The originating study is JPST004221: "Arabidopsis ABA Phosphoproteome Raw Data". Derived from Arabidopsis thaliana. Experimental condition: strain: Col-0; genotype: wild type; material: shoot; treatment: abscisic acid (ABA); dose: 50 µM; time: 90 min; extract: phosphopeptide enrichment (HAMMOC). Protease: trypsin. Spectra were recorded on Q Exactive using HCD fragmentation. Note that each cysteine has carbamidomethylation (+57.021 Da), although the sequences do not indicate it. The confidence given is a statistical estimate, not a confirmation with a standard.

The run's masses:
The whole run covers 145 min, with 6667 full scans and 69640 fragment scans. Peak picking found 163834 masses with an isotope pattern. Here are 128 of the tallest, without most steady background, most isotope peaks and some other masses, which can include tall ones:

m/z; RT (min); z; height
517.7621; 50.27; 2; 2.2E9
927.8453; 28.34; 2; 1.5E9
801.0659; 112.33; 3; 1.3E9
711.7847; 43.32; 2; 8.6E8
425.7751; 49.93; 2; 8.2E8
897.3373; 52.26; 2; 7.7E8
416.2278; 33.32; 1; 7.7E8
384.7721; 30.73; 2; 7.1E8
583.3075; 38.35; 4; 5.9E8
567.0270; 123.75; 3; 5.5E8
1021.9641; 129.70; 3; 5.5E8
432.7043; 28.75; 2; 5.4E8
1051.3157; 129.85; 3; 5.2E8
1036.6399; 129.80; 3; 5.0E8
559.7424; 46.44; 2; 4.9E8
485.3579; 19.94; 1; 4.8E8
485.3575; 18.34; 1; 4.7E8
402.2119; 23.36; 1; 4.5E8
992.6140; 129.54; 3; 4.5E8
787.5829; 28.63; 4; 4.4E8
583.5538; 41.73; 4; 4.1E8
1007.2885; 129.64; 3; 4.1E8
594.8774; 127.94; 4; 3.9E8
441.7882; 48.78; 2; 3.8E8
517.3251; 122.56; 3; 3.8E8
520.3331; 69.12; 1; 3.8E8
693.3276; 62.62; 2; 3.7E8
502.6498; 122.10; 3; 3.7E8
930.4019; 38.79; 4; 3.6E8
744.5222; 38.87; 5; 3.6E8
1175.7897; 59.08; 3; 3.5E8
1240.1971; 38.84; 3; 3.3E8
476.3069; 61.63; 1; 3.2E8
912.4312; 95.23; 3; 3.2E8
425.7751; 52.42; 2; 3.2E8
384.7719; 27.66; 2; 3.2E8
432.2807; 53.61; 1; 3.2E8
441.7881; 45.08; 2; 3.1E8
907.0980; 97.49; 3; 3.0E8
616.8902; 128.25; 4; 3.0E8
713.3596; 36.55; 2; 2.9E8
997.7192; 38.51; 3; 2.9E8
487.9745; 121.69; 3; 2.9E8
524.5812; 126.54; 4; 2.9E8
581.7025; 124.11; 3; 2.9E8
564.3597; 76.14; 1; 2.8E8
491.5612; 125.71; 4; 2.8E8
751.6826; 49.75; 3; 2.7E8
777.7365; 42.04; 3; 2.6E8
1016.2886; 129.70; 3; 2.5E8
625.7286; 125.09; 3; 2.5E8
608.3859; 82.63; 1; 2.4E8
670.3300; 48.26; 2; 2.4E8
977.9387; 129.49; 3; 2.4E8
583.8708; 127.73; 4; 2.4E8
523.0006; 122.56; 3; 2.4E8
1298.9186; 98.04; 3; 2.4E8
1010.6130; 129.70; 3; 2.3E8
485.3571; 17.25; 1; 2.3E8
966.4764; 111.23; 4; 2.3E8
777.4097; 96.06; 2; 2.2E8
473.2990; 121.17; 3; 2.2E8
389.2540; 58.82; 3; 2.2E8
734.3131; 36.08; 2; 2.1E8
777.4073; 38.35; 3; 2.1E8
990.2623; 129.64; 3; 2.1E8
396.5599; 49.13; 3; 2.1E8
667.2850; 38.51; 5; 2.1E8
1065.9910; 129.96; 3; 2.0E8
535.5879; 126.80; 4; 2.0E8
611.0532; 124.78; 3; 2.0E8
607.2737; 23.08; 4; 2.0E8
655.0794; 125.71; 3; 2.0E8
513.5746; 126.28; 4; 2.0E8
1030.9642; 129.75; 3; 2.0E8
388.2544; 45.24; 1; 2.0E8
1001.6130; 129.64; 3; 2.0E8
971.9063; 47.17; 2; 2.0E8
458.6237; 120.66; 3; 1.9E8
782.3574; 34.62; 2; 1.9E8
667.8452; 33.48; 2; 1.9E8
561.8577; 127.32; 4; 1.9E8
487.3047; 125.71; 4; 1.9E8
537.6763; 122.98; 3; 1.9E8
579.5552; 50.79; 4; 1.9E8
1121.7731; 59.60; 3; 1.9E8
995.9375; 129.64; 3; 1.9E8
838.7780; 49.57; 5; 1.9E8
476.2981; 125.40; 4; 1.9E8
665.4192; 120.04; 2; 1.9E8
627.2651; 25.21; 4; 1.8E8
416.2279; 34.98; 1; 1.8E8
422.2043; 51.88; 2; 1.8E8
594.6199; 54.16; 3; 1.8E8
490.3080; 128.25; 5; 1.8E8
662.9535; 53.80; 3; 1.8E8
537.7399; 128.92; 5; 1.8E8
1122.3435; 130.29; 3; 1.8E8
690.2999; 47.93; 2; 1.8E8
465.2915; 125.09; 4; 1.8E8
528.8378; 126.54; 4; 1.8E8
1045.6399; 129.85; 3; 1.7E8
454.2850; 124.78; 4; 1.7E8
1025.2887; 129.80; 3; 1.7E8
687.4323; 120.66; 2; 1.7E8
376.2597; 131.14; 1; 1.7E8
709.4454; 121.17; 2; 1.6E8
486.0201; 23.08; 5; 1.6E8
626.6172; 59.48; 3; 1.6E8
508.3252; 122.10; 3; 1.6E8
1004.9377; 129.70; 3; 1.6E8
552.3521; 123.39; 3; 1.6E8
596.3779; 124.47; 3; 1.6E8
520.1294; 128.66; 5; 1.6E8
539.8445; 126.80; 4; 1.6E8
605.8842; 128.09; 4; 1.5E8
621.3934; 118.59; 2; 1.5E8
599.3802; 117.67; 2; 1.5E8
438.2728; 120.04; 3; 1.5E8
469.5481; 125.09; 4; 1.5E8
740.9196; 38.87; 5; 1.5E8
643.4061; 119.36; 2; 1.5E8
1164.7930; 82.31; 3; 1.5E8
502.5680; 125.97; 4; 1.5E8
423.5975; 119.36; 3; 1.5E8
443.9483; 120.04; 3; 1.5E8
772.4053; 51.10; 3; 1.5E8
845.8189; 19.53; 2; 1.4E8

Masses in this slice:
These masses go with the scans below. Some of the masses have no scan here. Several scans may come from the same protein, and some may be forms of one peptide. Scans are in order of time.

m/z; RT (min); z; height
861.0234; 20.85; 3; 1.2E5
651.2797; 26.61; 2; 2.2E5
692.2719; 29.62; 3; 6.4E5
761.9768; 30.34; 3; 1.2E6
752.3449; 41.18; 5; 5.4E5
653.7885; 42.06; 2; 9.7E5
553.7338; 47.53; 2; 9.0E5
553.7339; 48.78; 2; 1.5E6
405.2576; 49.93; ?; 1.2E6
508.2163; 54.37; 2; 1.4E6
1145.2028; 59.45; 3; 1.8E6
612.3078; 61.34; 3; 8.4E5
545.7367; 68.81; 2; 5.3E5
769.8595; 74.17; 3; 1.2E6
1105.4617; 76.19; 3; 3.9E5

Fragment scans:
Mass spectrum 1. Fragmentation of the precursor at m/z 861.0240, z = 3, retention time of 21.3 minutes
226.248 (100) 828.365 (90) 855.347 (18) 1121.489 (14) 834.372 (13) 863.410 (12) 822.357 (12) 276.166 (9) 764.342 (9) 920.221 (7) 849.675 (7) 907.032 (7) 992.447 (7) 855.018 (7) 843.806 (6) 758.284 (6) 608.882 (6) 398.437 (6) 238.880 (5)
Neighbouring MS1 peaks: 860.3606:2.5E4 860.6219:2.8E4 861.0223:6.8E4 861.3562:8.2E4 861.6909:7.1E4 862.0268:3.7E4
Peak identities:
m/z 828.37: prec-H3PO4+++
m/z 855.35: prec-NH3+++
m/z 1121.49: y9
m/z 863.41: y7
m/z 276.17: y2
m/z 764.34: y6
m/z 992.45: y8
m/z 855.02: prec-H2O+++
Peptide call: RQSSSSS[Phospho]DNTSDKEEVETEETR
Estimated confidence: speculative, 10%
Close rivals: RQS[Phospho]SSSSDNTSDKEEVETEETR (speculative, 10%); RQSSS[Phospho]SSDNTSDKEEVETEETR (speculative, 10%); RQSS[Phospho]SSSDNTSDKEEVETEETR (speculative, 10%)
Localization is not certain.

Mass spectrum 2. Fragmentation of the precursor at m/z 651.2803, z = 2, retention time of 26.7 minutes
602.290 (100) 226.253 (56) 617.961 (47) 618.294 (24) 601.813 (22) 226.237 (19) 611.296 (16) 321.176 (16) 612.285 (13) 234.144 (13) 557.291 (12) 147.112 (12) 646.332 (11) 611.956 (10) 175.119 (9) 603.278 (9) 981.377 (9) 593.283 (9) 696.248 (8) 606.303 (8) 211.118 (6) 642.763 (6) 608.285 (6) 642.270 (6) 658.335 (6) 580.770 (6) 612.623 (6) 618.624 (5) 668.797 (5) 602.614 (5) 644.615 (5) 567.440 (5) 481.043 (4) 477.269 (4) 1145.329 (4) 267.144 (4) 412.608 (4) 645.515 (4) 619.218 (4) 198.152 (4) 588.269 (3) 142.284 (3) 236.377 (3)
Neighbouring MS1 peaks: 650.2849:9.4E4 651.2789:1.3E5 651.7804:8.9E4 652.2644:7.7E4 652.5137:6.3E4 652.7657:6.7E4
Peak identities:
m/z 602.29: prec-H3PO4++
m/z 321.18: y3
m/z 234.14: y2
m/z 147.11: y1
m/z 981.38: b8
m/z 696.25: b5
m/z 606.30: y6
m/z 211.12: b2-NH3
m/z 642.76: prec-NH3++
m/z 642.27: prec-H2O++
m/z 477.27: y5
Peptide call: ARS[Phospho]WDEGVSSK
Estimated confidence: firm, 99%
Close rivals: none found

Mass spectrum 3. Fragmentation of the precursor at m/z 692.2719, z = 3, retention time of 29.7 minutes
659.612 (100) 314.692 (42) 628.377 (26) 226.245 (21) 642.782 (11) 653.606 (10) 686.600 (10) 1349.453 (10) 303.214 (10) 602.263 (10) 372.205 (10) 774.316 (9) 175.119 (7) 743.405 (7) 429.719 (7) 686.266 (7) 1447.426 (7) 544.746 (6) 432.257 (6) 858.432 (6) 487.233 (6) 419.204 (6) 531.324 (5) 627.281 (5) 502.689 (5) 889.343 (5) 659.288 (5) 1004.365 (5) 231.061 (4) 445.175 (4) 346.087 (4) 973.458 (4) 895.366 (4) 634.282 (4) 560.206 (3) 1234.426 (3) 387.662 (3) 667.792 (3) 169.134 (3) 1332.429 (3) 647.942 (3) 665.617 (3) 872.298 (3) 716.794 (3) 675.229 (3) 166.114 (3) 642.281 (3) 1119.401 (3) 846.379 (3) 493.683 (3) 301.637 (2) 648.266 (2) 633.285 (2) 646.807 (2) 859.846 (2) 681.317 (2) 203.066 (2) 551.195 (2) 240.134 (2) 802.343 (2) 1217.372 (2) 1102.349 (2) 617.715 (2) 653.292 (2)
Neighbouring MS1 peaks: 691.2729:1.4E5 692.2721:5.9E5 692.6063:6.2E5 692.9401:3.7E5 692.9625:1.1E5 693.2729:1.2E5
Peak identities:
m/z 659.61: prec-H3PO4+++
m/z 314.69: y5++
m/z 628.38: y5
m/z 686.60: prec-NH3+++
m/z 1349.45: b13-H3PO4
m/z 303.21: y2
m/z 602.26: y10++
m/z 372.21: y6++
m/z 774.32: b8-H3PO4
m/z 175.12: y1
m/z 743.41: y6
m/z 429.72: y7++
m/z 686.27: prec-H2O+++
m/z 1447.43: b13
m/z 544.75: y9++
m/z 432.26: y3
m/z 858.43: y7
m/z 487.23: y8++
m/z 419.20: b3
m/z 531.32: y4
m/z 502.69: b10-H3PO4++
m/z 889.34: b9-H3PO4
m/z 659.29: b7-H3PO4
m/z 1004.37: b10-H3PO4
m/z 231.06: internal DD
m/z 445.18: b9-H3PO4++
m/z 346.09: internal DDD
m/z 973.46: y8
m/z 560.21: b11-H3PO4++
m/z 1234.43: b12-H3PO4
m/z 387.66: b8-H3PO4++
m/z 872.30: b8
m/z 716.79: y13++
m/z 675.23: b13-H3PO4++
m/z 1119.40: b11-H3PO4
m/z 301.64: b6-H3PO4++
m/z 203.07: internal DD-CO
m/z 1217.37: b11
m/z 1102.35: b10
m/z 617.72: b12-H3PO4++
Peptide call: RFDGS[Phospho]GGDDDDDDPVEKR
Estimated confidence: firm, 99%
Close rivals: none found

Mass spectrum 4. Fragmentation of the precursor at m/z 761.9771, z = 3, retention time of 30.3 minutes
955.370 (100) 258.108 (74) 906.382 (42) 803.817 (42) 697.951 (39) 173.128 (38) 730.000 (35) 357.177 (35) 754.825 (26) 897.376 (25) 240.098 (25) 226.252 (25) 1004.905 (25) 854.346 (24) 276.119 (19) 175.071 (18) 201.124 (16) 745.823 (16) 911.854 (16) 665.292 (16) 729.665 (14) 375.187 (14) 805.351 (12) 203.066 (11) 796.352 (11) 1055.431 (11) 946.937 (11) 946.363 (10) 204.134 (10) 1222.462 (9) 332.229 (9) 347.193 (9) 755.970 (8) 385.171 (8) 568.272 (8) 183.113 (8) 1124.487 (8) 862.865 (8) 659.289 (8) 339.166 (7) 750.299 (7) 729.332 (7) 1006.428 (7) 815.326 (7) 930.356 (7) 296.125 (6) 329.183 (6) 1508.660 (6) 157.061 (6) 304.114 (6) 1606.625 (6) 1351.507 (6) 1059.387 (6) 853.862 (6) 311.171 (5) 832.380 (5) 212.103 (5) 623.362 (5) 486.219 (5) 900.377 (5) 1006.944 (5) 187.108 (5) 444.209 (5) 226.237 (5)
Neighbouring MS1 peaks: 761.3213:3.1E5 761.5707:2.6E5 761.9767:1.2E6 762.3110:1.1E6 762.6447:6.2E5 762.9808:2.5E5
Peak identities:
m/z 955.37: y17++
m/z 258.11: b3-H2O
m/z 906.38: y17-H3PO4++
m/z 803.82: y14++
m/z 173.13: internal TV-CO
m/z 357.18: b4-H2O
m/z 754.83: y14-H3PO4++
m/z 1004.91: y18++
m/z 854.35: y15++
m/z 276.12: b3
m/z 175.07: b2
m/z 201.12: internal TV
m/z 911.85: y16++
m/z 375.19: b4
m/z 805.35: y15-H3PO4++
m/z 203.07: internal SD
m/z 1055.43: y19++
m/z 946.36: y17-H2O++
m/z 204.13: y2
m/z 1222.46: y10
m/z 332.23: y3
m/z 347.19: a4
m/z 755.97: prec-H2O+++
m/z 385.17: internal PSAE
m/z 183.11: internal TV-H2O
m/z 1124.49: y10-H3PO4
m/z 862.87: y16-H3PO4++
m/z 815.33: y7
m/z 930.36: y8
m/z 1508.66: y14-H3PO4
m/z 157.06: b2-H2O
m/z 304.11: internal SDT
m/z 1606.63: y14
m/z 1351.51: y11
m/z 832.38: y8-H3PO4
m/z 187.11: y2-NH3
m/z 444.21: b5-H2O
Peptide call: SSTVSDTPSAEYEDNSS[Phospho]DKGK
Estimated confidence: tentative, 60%
Close rivals: SSTVSDTPSAEYEDNS[Phospho]SDKGK (tentative, 40%)
Localization is not certain.

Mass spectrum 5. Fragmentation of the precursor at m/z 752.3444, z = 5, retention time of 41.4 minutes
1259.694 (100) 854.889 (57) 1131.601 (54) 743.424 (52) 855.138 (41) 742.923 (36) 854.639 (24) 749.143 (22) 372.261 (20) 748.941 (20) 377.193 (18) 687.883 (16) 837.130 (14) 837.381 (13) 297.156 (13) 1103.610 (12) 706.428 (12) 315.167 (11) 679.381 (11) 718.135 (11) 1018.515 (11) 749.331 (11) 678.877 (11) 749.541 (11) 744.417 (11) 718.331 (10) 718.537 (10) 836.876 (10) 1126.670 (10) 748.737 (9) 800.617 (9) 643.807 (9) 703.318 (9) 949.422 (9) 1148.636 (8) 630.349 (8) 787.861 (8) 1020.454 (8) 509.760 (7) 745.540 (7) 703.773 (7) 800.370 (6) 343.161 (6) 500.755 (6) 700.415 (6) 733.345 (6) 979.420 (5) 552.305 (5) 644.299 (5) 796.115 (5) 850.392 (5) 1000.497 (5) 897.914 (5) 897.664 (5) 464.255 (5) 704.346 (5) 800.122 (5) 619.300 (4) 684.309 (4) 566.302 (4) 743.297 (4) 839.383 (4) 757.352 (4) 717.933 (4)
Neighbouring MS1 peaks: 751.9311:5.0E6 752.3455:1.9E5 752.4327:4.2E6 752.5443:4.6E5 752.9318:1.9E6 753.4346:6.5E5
Peak identities:
m/z 749.14: prec-NH3^5 13C
m/z 748.94: prec-NH3^5
m/z 315.17: a4
m/z 718.14: y32^5 13C
m/z 718.33: y32^5 13C2
m/z 718.54: y32^5 13C3
m/z 748.74: prec-H2O^5
m/z 949.42: y9
m/z 787.86: y15++
m/z 1020.45: y10
m/z 343.16: b4
m/z 733.35: y7
m/z 619.30: y6
m/z 757.35: b8-H2O
m/z 717.93: y32^5
Peptide call: GDGLAM[Oxidation]TLDQHQHQLQHQEPNQSQASENGGDDKK
Estimated confidence: tentative, 60%
Close rivals: none found
Apparently also in the isolation window: YGRPLLGCTIKPK/2 at m/z 751.93, with y3 372.26, b3 377.19, b6 700.42, b9 1018.52, b10 1131.60, b11 1259.69

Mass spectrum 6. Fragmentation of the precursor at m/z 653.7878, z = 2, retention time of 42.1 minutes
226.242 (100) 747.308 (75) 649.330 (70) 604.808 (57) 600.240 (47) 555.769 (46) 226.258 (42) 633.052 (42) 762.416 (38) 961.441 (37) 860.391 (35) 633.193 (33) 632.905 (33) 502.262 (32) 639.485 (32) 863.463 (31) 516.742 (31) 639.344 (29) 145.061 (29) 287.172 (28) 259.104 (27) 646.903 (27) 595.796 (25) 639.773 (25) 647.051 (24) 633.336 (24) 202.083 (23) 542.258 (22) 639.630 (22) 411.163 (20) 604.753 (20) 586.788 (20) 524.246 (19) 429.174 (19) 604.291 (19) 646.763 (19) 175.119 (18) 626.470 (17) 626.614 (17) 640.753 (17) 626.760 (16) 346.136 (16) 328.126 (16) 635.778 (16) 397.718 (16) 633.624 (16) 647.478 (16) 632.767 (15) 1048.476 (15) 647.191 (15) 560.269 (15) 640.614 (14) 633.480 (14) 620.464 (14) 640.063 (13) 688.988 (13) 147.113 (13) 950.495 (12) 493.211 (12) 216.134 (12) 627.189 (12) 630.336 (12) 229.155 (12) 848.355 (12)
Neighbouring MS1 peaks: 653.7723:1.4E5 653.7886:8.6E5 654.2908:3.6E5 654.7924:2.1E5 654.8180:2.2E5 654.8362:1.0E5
Peak identities:
m/z 747.31: y6
m/z 649.33: y6-H3PO4
m/z 600.24: y5
m/z 762.42: y7-H3PO4
m/z 961.44: y8
m/z 860.39: y7
m/z 502.26: y5-H3PO4
m/z 863.46: y8-H3PO4
m/z 145.06: b2
m/z 287.17: y3-H3PO4
m/z 259.10: b4
m/z 202.08: b3
m/z 542.26: b7-H2O
m/z 429.17: b6-H2O
m/z 346.14: b5
m/z 328.13: b5-H2O
m/z 1048.48: y9
m/z 560.27: b7
m/z 147.11: y1
m/z 950.50: y9-H3PO4
m/z 216.13: y2-H3PO4
Peptide call: SGGGSTLFSQAS[Phospho]K
Estimated confidence: firm, 98%
Close rivals: none found

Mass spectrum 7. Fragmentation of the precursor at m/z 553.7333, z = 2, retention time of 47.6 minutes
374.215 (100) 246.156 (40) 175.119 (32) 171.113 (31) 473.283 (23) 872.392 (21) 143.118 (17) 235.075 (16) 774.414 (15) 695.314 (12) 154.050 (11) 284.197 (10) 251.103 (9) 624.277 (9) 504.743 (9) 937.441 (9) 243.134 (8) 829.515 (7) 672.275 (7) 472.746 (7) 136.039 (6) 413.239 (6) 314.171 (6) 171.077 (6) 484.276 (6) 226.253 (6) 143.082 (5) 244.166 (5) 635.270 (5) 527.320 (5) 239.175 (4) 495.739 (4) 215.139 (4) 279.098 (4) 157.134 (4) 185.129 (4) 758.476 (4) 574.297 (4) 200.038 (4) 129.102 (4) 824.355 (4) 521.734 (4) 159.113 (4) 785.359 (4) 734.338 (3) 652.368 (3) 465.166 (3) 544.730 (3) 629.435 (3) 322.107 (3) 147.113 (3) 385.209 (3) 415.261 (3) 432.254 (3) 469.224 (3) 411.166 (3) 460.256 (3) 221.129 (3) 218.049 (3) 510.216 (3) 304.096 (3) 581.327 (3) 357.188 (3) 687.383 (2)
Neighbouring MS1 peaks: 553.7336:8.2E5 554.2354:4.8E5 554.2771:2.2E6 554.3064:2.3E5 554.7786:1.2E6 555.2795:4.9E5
Peak identities:
m/z 872.39: y7
m/z 235.08: b2
m/z 774.41: y7-H3PO4
m/z 504.74: prec-H3PO4++
m/z 672.28: y5
m/z 171.08: b2-CH4SO
m/z 244.17: y2
m/z 574.30: y5-H3PO4
m/z 129.10: y1-H2O
m/z 521.73: prec-CH4SO++
m/z 785.36: y6
m/z 544.73: prec-H2O++
m/z 322.11: b3
m/z 147.11: y1
m/z 411.17: y3
m/z 460.26: y4-H3PO4
m/z 510.22: y8++
m/z 304.10: b3-H2O
m/z 687.38: y6-H3PO4
Peptide call: SM[Oxidation]SINFS[Phospho]PK
Estimated confidence: firm, 99%
Close rivals: none found

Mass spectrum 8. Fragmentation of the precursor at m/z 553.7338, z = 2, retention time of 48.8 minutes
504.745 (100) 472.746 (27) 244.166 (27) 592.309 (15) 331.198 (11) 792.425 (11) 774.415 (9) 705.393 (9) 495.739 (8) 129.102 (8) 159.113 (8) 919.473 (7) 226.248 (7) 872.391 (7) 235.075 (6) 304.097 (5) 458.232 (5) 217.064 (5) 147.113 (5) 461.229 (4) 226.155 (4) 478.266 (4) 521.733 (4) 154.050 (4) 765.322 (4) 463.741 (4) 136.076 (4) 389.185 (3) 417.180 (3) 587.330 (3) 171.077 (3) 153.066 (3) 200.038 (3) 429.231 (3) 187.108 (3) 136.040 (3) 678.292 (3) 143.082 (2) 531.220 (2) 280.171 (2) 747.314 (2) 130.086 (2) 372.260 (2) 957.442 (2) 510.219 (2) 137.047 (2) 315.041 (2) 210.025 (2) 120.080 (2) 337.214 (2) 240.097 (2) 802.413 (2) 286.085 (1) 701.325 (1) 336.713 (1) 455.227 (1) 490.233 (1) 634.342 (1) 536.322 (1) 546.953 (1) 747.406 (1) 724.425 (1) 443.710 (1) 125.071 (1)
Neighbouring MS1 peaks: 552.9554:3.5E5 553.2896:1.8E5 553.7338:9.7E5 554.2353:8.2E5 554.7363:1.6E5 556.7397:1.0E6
The same precursor as scan 7. A modification may sit on another residue here, which would move the fragments between the two sites. Recurring here: scan 7's b2, y1, y2, y7 and y8++.
Peak identities:
m/z 504.75: prec-H3PO4++
m/z 244.17: y2
m/z 592.31: y5
m/z 331.20: y3
m/z 774.42: y7-H3PO4
m/z 705.39: y6
m/z 129.10: y1-H2O
m/z 872.39: y7
m/z 235.08: b2
m/z 304.10: b3-H3PO4
m/z 217.06: b2-H2O
m/z 147.11: y1
m/z 461.23: y8-H3PO4++
m/z 226.16: y2-H2O
m/z 478.27: y4
m/z 521.73: prec-CH4SO++
m/z 765.32: b7-H3PO4
m/z 417.18: b4-H3PO4
m/z 171.08: b2-CH4SO
m/z 678.29: b6-H3PO4
m/z 531.22: b5-H3PO4
m/z 130.09: y1-NH3
m/z 510.22: y8++
m/z 315.04: internal M[Oxidation]S[Phospho]
m/z 120.08: imm(F)
Peptide call: SM[Oxidation]S[Phospho]INFSPK
Estimated confidence: good, 95%
Close rivals: S[Phospho]M[Oxidation]SINFSPK (speculative, 5%)
Localization is not certain.

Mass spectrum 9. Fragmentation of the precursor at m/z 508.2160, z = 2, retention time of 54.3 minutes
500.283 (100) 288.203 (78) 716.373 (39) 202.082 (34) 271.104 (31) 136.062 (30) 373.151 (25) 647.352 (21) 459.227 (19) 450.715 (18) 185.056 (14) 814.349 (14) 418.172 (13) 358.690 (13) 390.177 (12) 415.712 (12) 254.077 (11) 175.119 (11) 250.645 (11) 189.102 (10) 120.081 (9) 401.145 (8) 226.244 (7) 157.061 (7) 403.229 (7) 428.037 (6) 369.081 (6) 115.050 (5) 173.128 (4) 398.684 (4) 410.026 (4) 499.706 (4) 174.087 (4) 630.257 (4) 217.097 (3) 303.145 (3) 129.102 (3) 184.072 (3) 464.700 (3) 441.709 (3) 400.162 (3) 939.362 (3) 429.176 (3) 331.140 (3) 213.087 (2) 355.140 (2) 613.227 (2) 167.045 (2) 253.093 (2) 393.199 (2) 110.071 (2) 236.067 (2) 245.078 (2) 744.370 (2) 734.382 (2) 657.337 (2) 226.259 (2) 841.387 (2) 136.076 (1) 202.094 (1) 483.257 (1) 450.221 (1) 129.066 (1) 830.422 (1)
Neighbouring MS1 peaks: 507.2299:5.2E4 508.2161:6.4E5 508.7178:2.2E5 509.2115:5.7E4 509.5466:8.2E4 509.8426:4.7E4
Peak identities:
m/z 500.28: y4
m/z 288.20: y2
m/z 716.37: y6-H3PO4
m/z 202.08: b2
m/z 271.10: b3-H3PO4
m/z 647.35: y5
m/z 459.23: prec-H3PO4++
m/z 185.06: b2-NH3
m/z 814.35: y6
m/z 418.17: b4-H3PO4
m/z 358.69: y6-H3PO4++
m/z 415.71: y7-H3PO4++
m/z 175.12: y1
m/z 250.65: y4++
m/z 120.08: imm(F)
m/z 403.23: y3
m/z 369.08: b3
m/z 499.71: prec-NH3++
m/z 174.09: a2
m/z 630.26: b6-H3PO4
m/z 184.07: b2-H2O
m/z 464.70: y7++
m/z 213.09: internal PD
m/z 483.26: y4-NH3
m/z 830.42: y7-H3PO4
Peptide call: SNS[Phospho]FPDLR
Estimated confidence: firm, 99%
Close rivals: none found

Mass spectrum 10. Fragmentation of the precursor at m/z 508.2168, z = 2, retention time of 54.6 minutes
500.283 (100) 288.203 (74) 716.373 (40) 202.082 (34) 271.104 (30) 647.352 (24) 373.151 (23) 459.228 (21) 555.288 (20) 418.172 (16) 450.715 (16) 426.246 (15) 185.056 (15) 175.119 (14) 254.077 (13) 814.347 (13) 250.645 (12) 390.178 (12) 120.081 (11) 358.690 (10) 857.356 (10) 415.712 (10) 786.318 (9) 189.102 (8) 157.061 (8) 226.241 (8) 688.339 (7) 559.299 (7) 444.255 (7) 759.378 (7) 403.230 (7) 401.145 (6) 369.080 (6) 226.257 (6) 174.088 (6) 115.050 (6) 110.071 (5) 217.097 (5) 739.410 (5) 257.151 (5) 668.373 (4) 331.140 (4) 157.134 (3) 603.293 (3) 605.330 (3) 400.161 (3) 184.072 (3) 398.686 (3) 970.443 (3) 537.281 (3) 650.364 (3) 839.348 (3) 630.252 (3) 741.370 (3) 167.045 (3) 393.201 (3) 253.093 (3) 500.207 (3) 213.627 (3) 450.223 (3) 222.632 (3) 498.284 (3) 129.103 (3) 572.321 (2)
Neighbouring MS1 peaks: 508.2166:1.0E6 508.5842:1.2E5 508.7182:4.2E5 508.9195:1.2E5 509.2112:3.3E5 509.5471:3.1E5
The same precursor as scan 9 and at about the same time. Recurring here: that scan's b3, y1, y2, y3, y4, y4++, y5 and y6.
Peak identities:
m/z 500.28: y4
m/z 288.20: y2
m/z 716.37: y6-H3PO4
m/z 202.08: b2
m/z 271.10: b3-H3PO4
m/z 647.35: y5
m/z 459.23: prec-H3PO4++
m/z 418.17: b4-H3PO4
m/z 185.06: b2-NH3
m/z 175.12: y1
m/z 814.35: y6
m/z 250.65: y4++
m/z 120.08: imm(F)
m/z 358.69: y6-H3PO4++
m/z 415.71: y7-H3PO4++
m/z 403.23: y3
m/z 369.08: b3
m/z 174.09: a2
m/z 184.07: b2-H2O
m/z 630.25: b6-H3PO4
Peptide call: SNS[Phospho]FPDLR
Estimated confidence: firm, 99%
Close rivals: none found

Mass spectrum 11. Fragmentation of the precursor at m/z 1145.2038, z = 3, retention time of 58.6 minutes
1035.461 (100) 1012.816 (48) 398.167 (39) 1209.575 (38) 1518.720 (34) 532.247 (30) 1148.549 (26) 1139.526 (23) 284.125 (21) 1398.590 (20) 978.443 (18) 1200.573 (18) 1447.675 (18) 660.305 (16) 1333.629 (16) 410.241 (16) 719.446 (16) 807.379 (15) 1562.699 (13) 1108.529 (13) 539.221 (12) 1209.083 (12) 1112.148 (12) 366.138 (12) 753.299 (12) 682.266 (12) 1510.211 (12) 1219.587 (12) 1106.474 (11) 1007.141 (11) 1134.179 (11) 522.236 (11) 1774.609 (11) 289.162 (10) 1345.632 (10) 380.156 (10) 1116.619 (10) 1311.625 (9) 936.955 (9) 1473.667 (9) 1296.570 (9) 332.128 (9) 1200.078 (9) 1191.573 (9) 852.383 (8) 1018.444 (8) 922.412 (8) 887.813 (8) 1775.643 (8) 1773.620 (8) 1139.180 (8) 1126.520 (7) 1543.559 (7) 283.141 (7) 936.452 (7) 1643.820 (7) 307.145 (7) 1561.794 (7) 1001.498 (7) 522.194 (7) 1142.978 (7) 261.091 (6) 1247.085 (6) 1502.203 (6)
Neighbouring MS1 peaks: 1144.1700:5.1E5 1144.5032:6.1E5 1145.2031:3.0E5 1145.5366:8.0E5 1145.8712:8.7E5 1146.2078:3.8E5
Peak identities: -
Peptide call: no confident match

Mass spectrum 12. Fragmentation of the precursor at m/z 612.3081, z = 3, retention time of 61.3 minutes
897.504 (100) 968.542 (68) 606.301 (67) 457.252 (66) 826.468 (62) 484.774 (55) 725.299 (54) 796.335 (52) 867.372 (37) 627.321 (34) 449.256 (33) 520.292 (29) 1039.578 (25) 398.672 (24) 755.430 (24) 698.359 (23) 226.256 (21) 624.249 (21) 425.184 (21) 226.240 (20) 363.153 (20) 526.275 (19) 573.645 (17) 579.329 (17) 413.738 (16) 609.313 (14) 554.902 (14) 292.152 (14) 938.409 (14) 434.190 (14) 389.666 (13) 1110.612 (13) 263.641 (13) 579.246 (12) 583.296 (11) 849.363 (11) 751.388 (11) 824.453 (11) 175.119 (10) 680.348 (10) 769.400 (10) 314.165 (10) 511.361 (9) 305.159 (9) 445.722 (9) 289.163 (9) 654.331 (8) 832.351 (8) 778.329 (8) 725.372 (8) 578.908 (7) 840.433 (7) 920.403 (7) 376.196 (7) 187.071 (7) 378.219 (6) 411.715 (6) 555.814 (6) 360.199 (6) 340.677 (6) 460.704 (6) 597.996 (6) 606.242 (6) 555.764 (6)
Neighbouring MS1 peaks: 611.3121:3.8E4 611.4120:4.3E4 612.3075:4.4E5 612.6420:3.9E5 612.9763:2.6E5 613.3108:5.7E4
Peak identities:
m/z 897.50: b9
m/z 968.54: b10
m/z 606.30: prec-H2O+++
m/z 457.25: y4
m/z 826.47: b8
m/z 484.77: b10++
m/z 725.30: y6
m/z 796.34: y7
m/z 867.37: y8
m/z 627.32: y6-H3PO4
m/z 449.26: b9++
m/z 520.29: b11++
m/z 1039.58: b11
m/z 398.67: y7++
m/z 755.43: b7
m/z 698.36: y7-H3PO4
m/z 624.25: y5
m/z 425.18: y8-H2O++
m/z 363.15: y6++
m/z 526.28: y5-H3PO4
m/z 413.74: b8++
m/z 938.41: y9
m/z 434.19: y8++
m/z 389.67: y7-H2O++
m/z 1110.61: b12
m/z 263.64: y5-H3PO4++
m/z 849.36: y8-H2O
m/z 175.12: y1
m/z 769.40: y8-H3PO4
m/z 314.17: y6-H3PO4++
m/z 511.36: b5
m/z 289.16: y2
m/z 778.33: y7-H2O
m/z 840.43: y9-H3PO4
m/z 920.40: y9-H2O
m/z 378.22: b7++
m/z 555.81: b12++
m/z 360.20: y3
m/z 460.70: y9-H2O++
m/z 606.24: y5-H2O
Peptide call: KGLIVDEAAAAATS[Phospho]PANR
Estimated confidence: firm, 99%
Close rivals: none found

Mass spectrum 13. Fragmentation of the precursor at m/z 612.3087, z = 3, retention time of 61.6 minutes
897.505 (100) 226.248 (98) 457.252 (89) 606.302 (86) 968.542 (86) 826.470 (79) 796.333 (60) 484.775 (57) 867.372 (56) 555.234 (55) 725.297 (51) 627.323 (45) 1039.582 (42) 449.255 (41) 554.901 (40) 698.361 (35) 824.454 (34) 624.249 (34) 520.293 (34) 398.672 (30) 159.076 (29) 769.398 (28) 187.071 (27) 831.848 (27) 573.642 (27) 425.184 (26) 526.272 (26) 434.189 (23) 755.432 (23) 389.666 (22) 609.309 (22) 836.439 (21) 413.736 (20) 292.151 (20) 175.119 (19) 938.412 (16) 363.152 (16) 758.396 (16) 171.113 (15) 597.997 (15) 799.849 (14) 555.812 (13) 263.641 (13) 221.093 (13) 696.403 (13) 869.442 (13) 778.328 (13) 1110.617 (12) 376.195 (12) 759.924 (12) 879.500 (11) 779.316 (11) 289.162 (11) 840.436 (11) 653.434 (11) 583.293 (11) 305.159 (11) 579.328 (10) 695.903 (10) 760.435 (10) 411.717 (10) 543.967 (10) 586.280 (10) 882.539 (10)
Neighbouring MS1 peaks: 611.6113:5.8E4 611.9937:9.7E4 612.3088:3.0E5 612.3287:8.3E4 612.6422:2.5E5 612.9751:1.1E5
Same precursor as scan 12 and at about the same time. Recurring here: that scan's y5, y6, y6++, y7, y7++, y8, y8++ and y9.
Peak identities:
m/z 897.51: b9
m/z 457.25: y4
m/z 606.30: prec-H2O+++
m/z 968.54: b10
m/z 826.47: b8
m/z 796.33: y7
m/z 484.78: b10++
m/z 867.37: y8
m/z 725.30: y6
m/z 627.32: y6-H3PO4
m/z 1039.58: b11
m/z 449.26: b9++
m/z 698.36: y7-H3PO4
m/z 624.25: y5
m/z 520.29: b11++
m/z 398.67: y7++
m/z 769.40: y8-H3PO4
m/z 425.18: y8-H2O++
m/z 526.27: y5-H3PO4
m/z 434.19: y8++
m/z 755.43: b7
m/z 389.67: y7-H2O++
m/z 413.74: b8++
m/z 175.12: y1
m/z 938.41: y9
m/z 363.15: y6++
m/z 171.11: internal GL
m/z 555.81: b12++
m/z 263.64: y5-H3PO4++
m/z 778.33: y7-H2O
m/z 1110.62: b12
m/z 879.50: b9-H2O
m/z 779.32: y7-NH3
m/z 289.16: y2
m/z 840.44: y9-H3PO4
Peptide call: KGLIVDEAAAAATS[Phospho]PANR
Estimated confidence: firm, 99%
Close rivals: none found

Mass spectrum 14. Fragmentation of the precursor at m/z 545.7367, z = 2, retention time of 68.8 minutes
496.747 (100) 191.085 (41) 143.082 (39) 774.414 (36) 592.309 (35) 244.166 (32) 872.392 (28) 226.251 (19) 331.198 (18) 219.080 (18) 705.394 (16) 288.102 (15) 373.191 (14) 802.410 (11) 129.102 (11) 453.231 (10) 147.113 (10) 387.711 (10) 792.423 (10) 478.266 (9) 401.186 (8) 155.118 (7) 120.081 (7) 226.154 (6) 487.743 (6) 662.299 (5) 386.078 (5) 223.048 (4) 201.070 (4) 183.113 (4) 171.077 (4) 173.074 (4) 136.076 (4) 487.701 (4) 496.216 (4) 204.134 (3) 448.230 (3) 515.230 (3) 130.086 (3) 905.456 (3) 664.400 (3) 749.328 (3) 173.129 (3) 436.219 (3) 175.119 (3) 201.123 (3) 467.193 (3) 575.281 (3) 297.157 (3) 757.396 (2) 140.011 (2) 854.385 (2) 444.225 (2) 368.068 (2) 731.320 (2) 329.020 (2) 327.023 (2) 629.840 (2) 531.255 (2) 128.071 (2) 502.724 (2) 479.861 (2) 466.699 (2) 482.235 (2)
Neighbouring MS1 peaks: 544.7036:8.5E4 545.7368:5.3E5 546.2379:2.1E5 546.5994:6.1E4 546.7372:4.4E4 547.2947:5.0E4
Against scan 7, the neutral mass is about 15.99 Da lighter. The peaks in common include that scan's y1, y2 and y7. Shifted by that mass: scan 7's b2 to 219.08.
Peak identities:
m/z 496.75: prec-H3PO4++
m/z 191.09: a2
m/z 774.41: y7-H3PO4
m/z 592.31: y5
m/z 244.17: y2
m/z 872.39: y7
m/z 331.20: y3
m/z 219.08: b2
m/z 705.39: y6
m/z 288.10: b3-H3PO4
m/z 129.10: y1-H2O
m/z 453.23: y8-H3PO4++
m/z 147.11: y1
m/z 387.71: y7-H3PO4++
m/z 478.27: y4
m/z 401.19: b4-H3PO4
m/z 120.08: imm(F)
m/z 226.15: y2-H2O
m/z 662.30: b6-H3PO4
m/z 386.08: b3
m/z 201.07: b2-H2O
m/z 515.23: b5-H3PO4
m/z 130.09: y1-NH3
m/z 905.46: y8-H3PO4
m/z 749.33: b7-H3PO4
m/z 575.28: y5-NH3
m/z 854.39: y7-H2O
m/z 368.07: b3-H2O
Peptide call: SMS[Phospho]INFSPK
Estimated confidence: firm, 99%
Close rivals: none found

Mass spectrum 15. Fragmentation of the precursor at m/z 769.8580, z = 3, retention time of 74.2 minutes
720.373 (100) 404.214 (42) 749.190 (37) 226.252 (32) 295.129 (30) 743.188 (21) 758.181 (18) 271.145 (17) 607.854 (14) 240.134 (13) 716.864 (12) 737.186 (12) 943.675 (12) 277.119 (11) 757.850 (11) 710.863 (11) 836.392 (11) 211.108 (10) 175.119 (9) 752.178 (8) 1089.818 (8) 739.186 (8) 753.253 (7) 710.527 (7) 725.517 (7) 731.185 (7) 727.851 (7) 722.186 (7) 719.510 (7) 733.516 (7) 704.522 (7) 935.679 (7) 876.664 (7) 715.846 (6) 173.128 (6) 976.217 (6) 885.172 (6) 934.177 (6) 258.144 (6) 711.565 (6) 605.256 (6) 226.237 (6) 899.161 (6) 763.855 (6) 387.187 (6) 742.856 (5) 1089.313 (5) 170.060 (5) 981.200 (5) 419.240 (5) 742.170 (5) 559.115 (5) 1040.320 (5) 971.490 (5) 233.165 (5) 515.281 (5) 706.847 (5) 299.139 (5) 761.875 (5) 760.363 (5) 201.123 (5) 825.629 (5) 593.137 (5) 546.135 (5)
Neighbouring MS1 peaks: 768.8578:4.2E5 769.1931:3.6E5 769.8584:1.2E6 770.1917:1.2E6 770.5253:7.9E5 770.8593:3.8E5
Peak identities: -
Peptide call: none found

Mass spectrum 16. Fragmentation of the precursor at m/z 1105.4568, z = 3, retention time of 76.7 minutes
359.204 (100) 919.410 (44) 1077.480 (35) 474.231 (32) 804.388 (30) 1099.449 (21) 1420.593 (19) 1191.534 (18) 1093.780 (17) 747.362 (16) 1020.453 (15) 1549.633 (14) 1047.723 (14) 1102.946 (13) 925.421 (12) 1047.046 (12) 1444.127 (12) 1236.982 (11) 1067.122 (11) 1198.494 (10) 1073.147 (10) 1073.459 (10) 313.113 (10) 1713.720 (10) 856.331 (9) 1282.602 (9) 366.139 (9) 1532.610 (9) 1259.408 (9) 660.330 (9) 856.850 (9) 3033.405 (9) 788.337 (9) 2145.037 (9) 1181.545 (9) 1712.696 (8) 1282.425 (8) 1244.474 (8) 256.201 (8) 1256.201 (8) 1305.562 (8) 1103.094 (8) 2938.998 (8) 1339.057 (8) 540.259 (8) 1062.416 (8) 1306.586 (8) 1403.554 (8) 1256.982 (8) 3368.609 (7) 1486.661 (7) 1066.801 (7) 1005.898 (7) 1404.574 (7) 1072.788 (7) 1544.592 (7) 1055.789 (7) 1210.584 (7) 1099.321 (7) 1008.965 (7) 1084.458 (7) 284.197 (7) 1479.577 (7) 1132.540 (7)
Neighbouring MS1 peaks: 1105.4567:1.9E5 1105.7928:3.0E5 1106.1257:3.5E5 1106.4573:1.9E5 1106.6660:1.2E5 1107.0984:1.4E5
Peak identities:
m/z 359.20: y3
m/z 919.41: y9
m/z 1077.48: y11
m/z 474.23: y4
m/z 804.39: y8
m/z 1099.45: prec-H2O+++
m/z 1420.59: y14
m/z 747.36: y7
m/z 1020.45: y10
m/z 1549.63: y15
m/z 1532.61: y15-NH3
m/z 660.33: y6
m/z 856.85: y16++
m/z 1712.70: y16
m/z 1305.56: y13
m/z 1062.42: b19++
m/z 1403.55: y14-NH3
m/z 1072.79: prec-H3PO4+++
Peptide call: S[Phospho]SSSPLSFHSTGM[Oxidation]SLYEDNNGTN[Deamidated]GSSVDPSR
Estimated confidence: good, 90%
Close rivals: none found

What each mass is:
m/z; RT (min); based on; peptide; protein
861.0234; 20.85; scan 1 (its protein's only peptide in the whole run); RQSSSSS[Phospho]DNTSDKEEVETEETR (only a guess); MEKK3, if the peptide is right (rests on one peptide)
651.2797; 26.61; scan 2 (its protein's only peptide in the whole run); ARS[Phospho]WDEGVSSK; PRXIIF (rests on one peptide)
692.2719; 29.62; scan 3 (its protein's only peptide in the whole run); RFDGS[Phospho]GGDDDDDDPVEKR; Uncharacterized protein (A0A5S9Y736) (rests on one peptide)
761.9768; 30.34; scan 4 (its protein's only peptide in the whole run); SSTVSDTPSAEYEDNSS[Phospho]DKGK (site uncertain); Rab-GAP TBC domain-containing protein (A0A178U9M5) (rests on one peptide)
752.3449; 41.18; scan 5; GDGLAM[Oxidation]TLDQHQHQLQHQEPNQSQASENGGDDKK (uncertain); TCP22, if the peptide is right
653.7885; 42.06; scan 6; SGGGSTLFSQAS[Phospho]K; TCP22
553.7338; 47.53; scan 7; SM[Oxidation]SINFS[Phospho]PK; BHLH3
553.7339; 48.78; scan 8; SM[Oxidation]S[Phospho]INFSPK (site uncertain); BHLH3
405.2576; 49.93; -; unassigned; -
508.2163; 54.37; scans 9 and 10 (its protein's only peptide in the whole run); SNS[Phospho]FPDLR; At4g17270 (rests on one peptide)
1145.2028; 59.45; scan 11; unassigned; -
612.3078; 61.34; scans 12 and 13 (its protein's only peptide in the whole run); KGLIVDEAAAAATS[Phospho]PANR; MYBS1 (rests on one peptide)
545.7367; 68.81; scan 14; SMS[Phospho]INFSPK; BHLH3
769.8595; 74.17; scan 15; unassigned; -
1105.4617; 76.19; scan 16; S[Phospho]SSSPLSFHSTGM[Oxidation]SLYEDNNGTN[Deamidated]GSSVDPSR; TCP22

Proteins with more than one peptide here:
- Scans 6 and 16: 2 peptides of Transcription factor TCP22 (TCP22, Q9C7G4). These scans cover residues 136-179 of its 375 residues. Scan 5 may belong here too.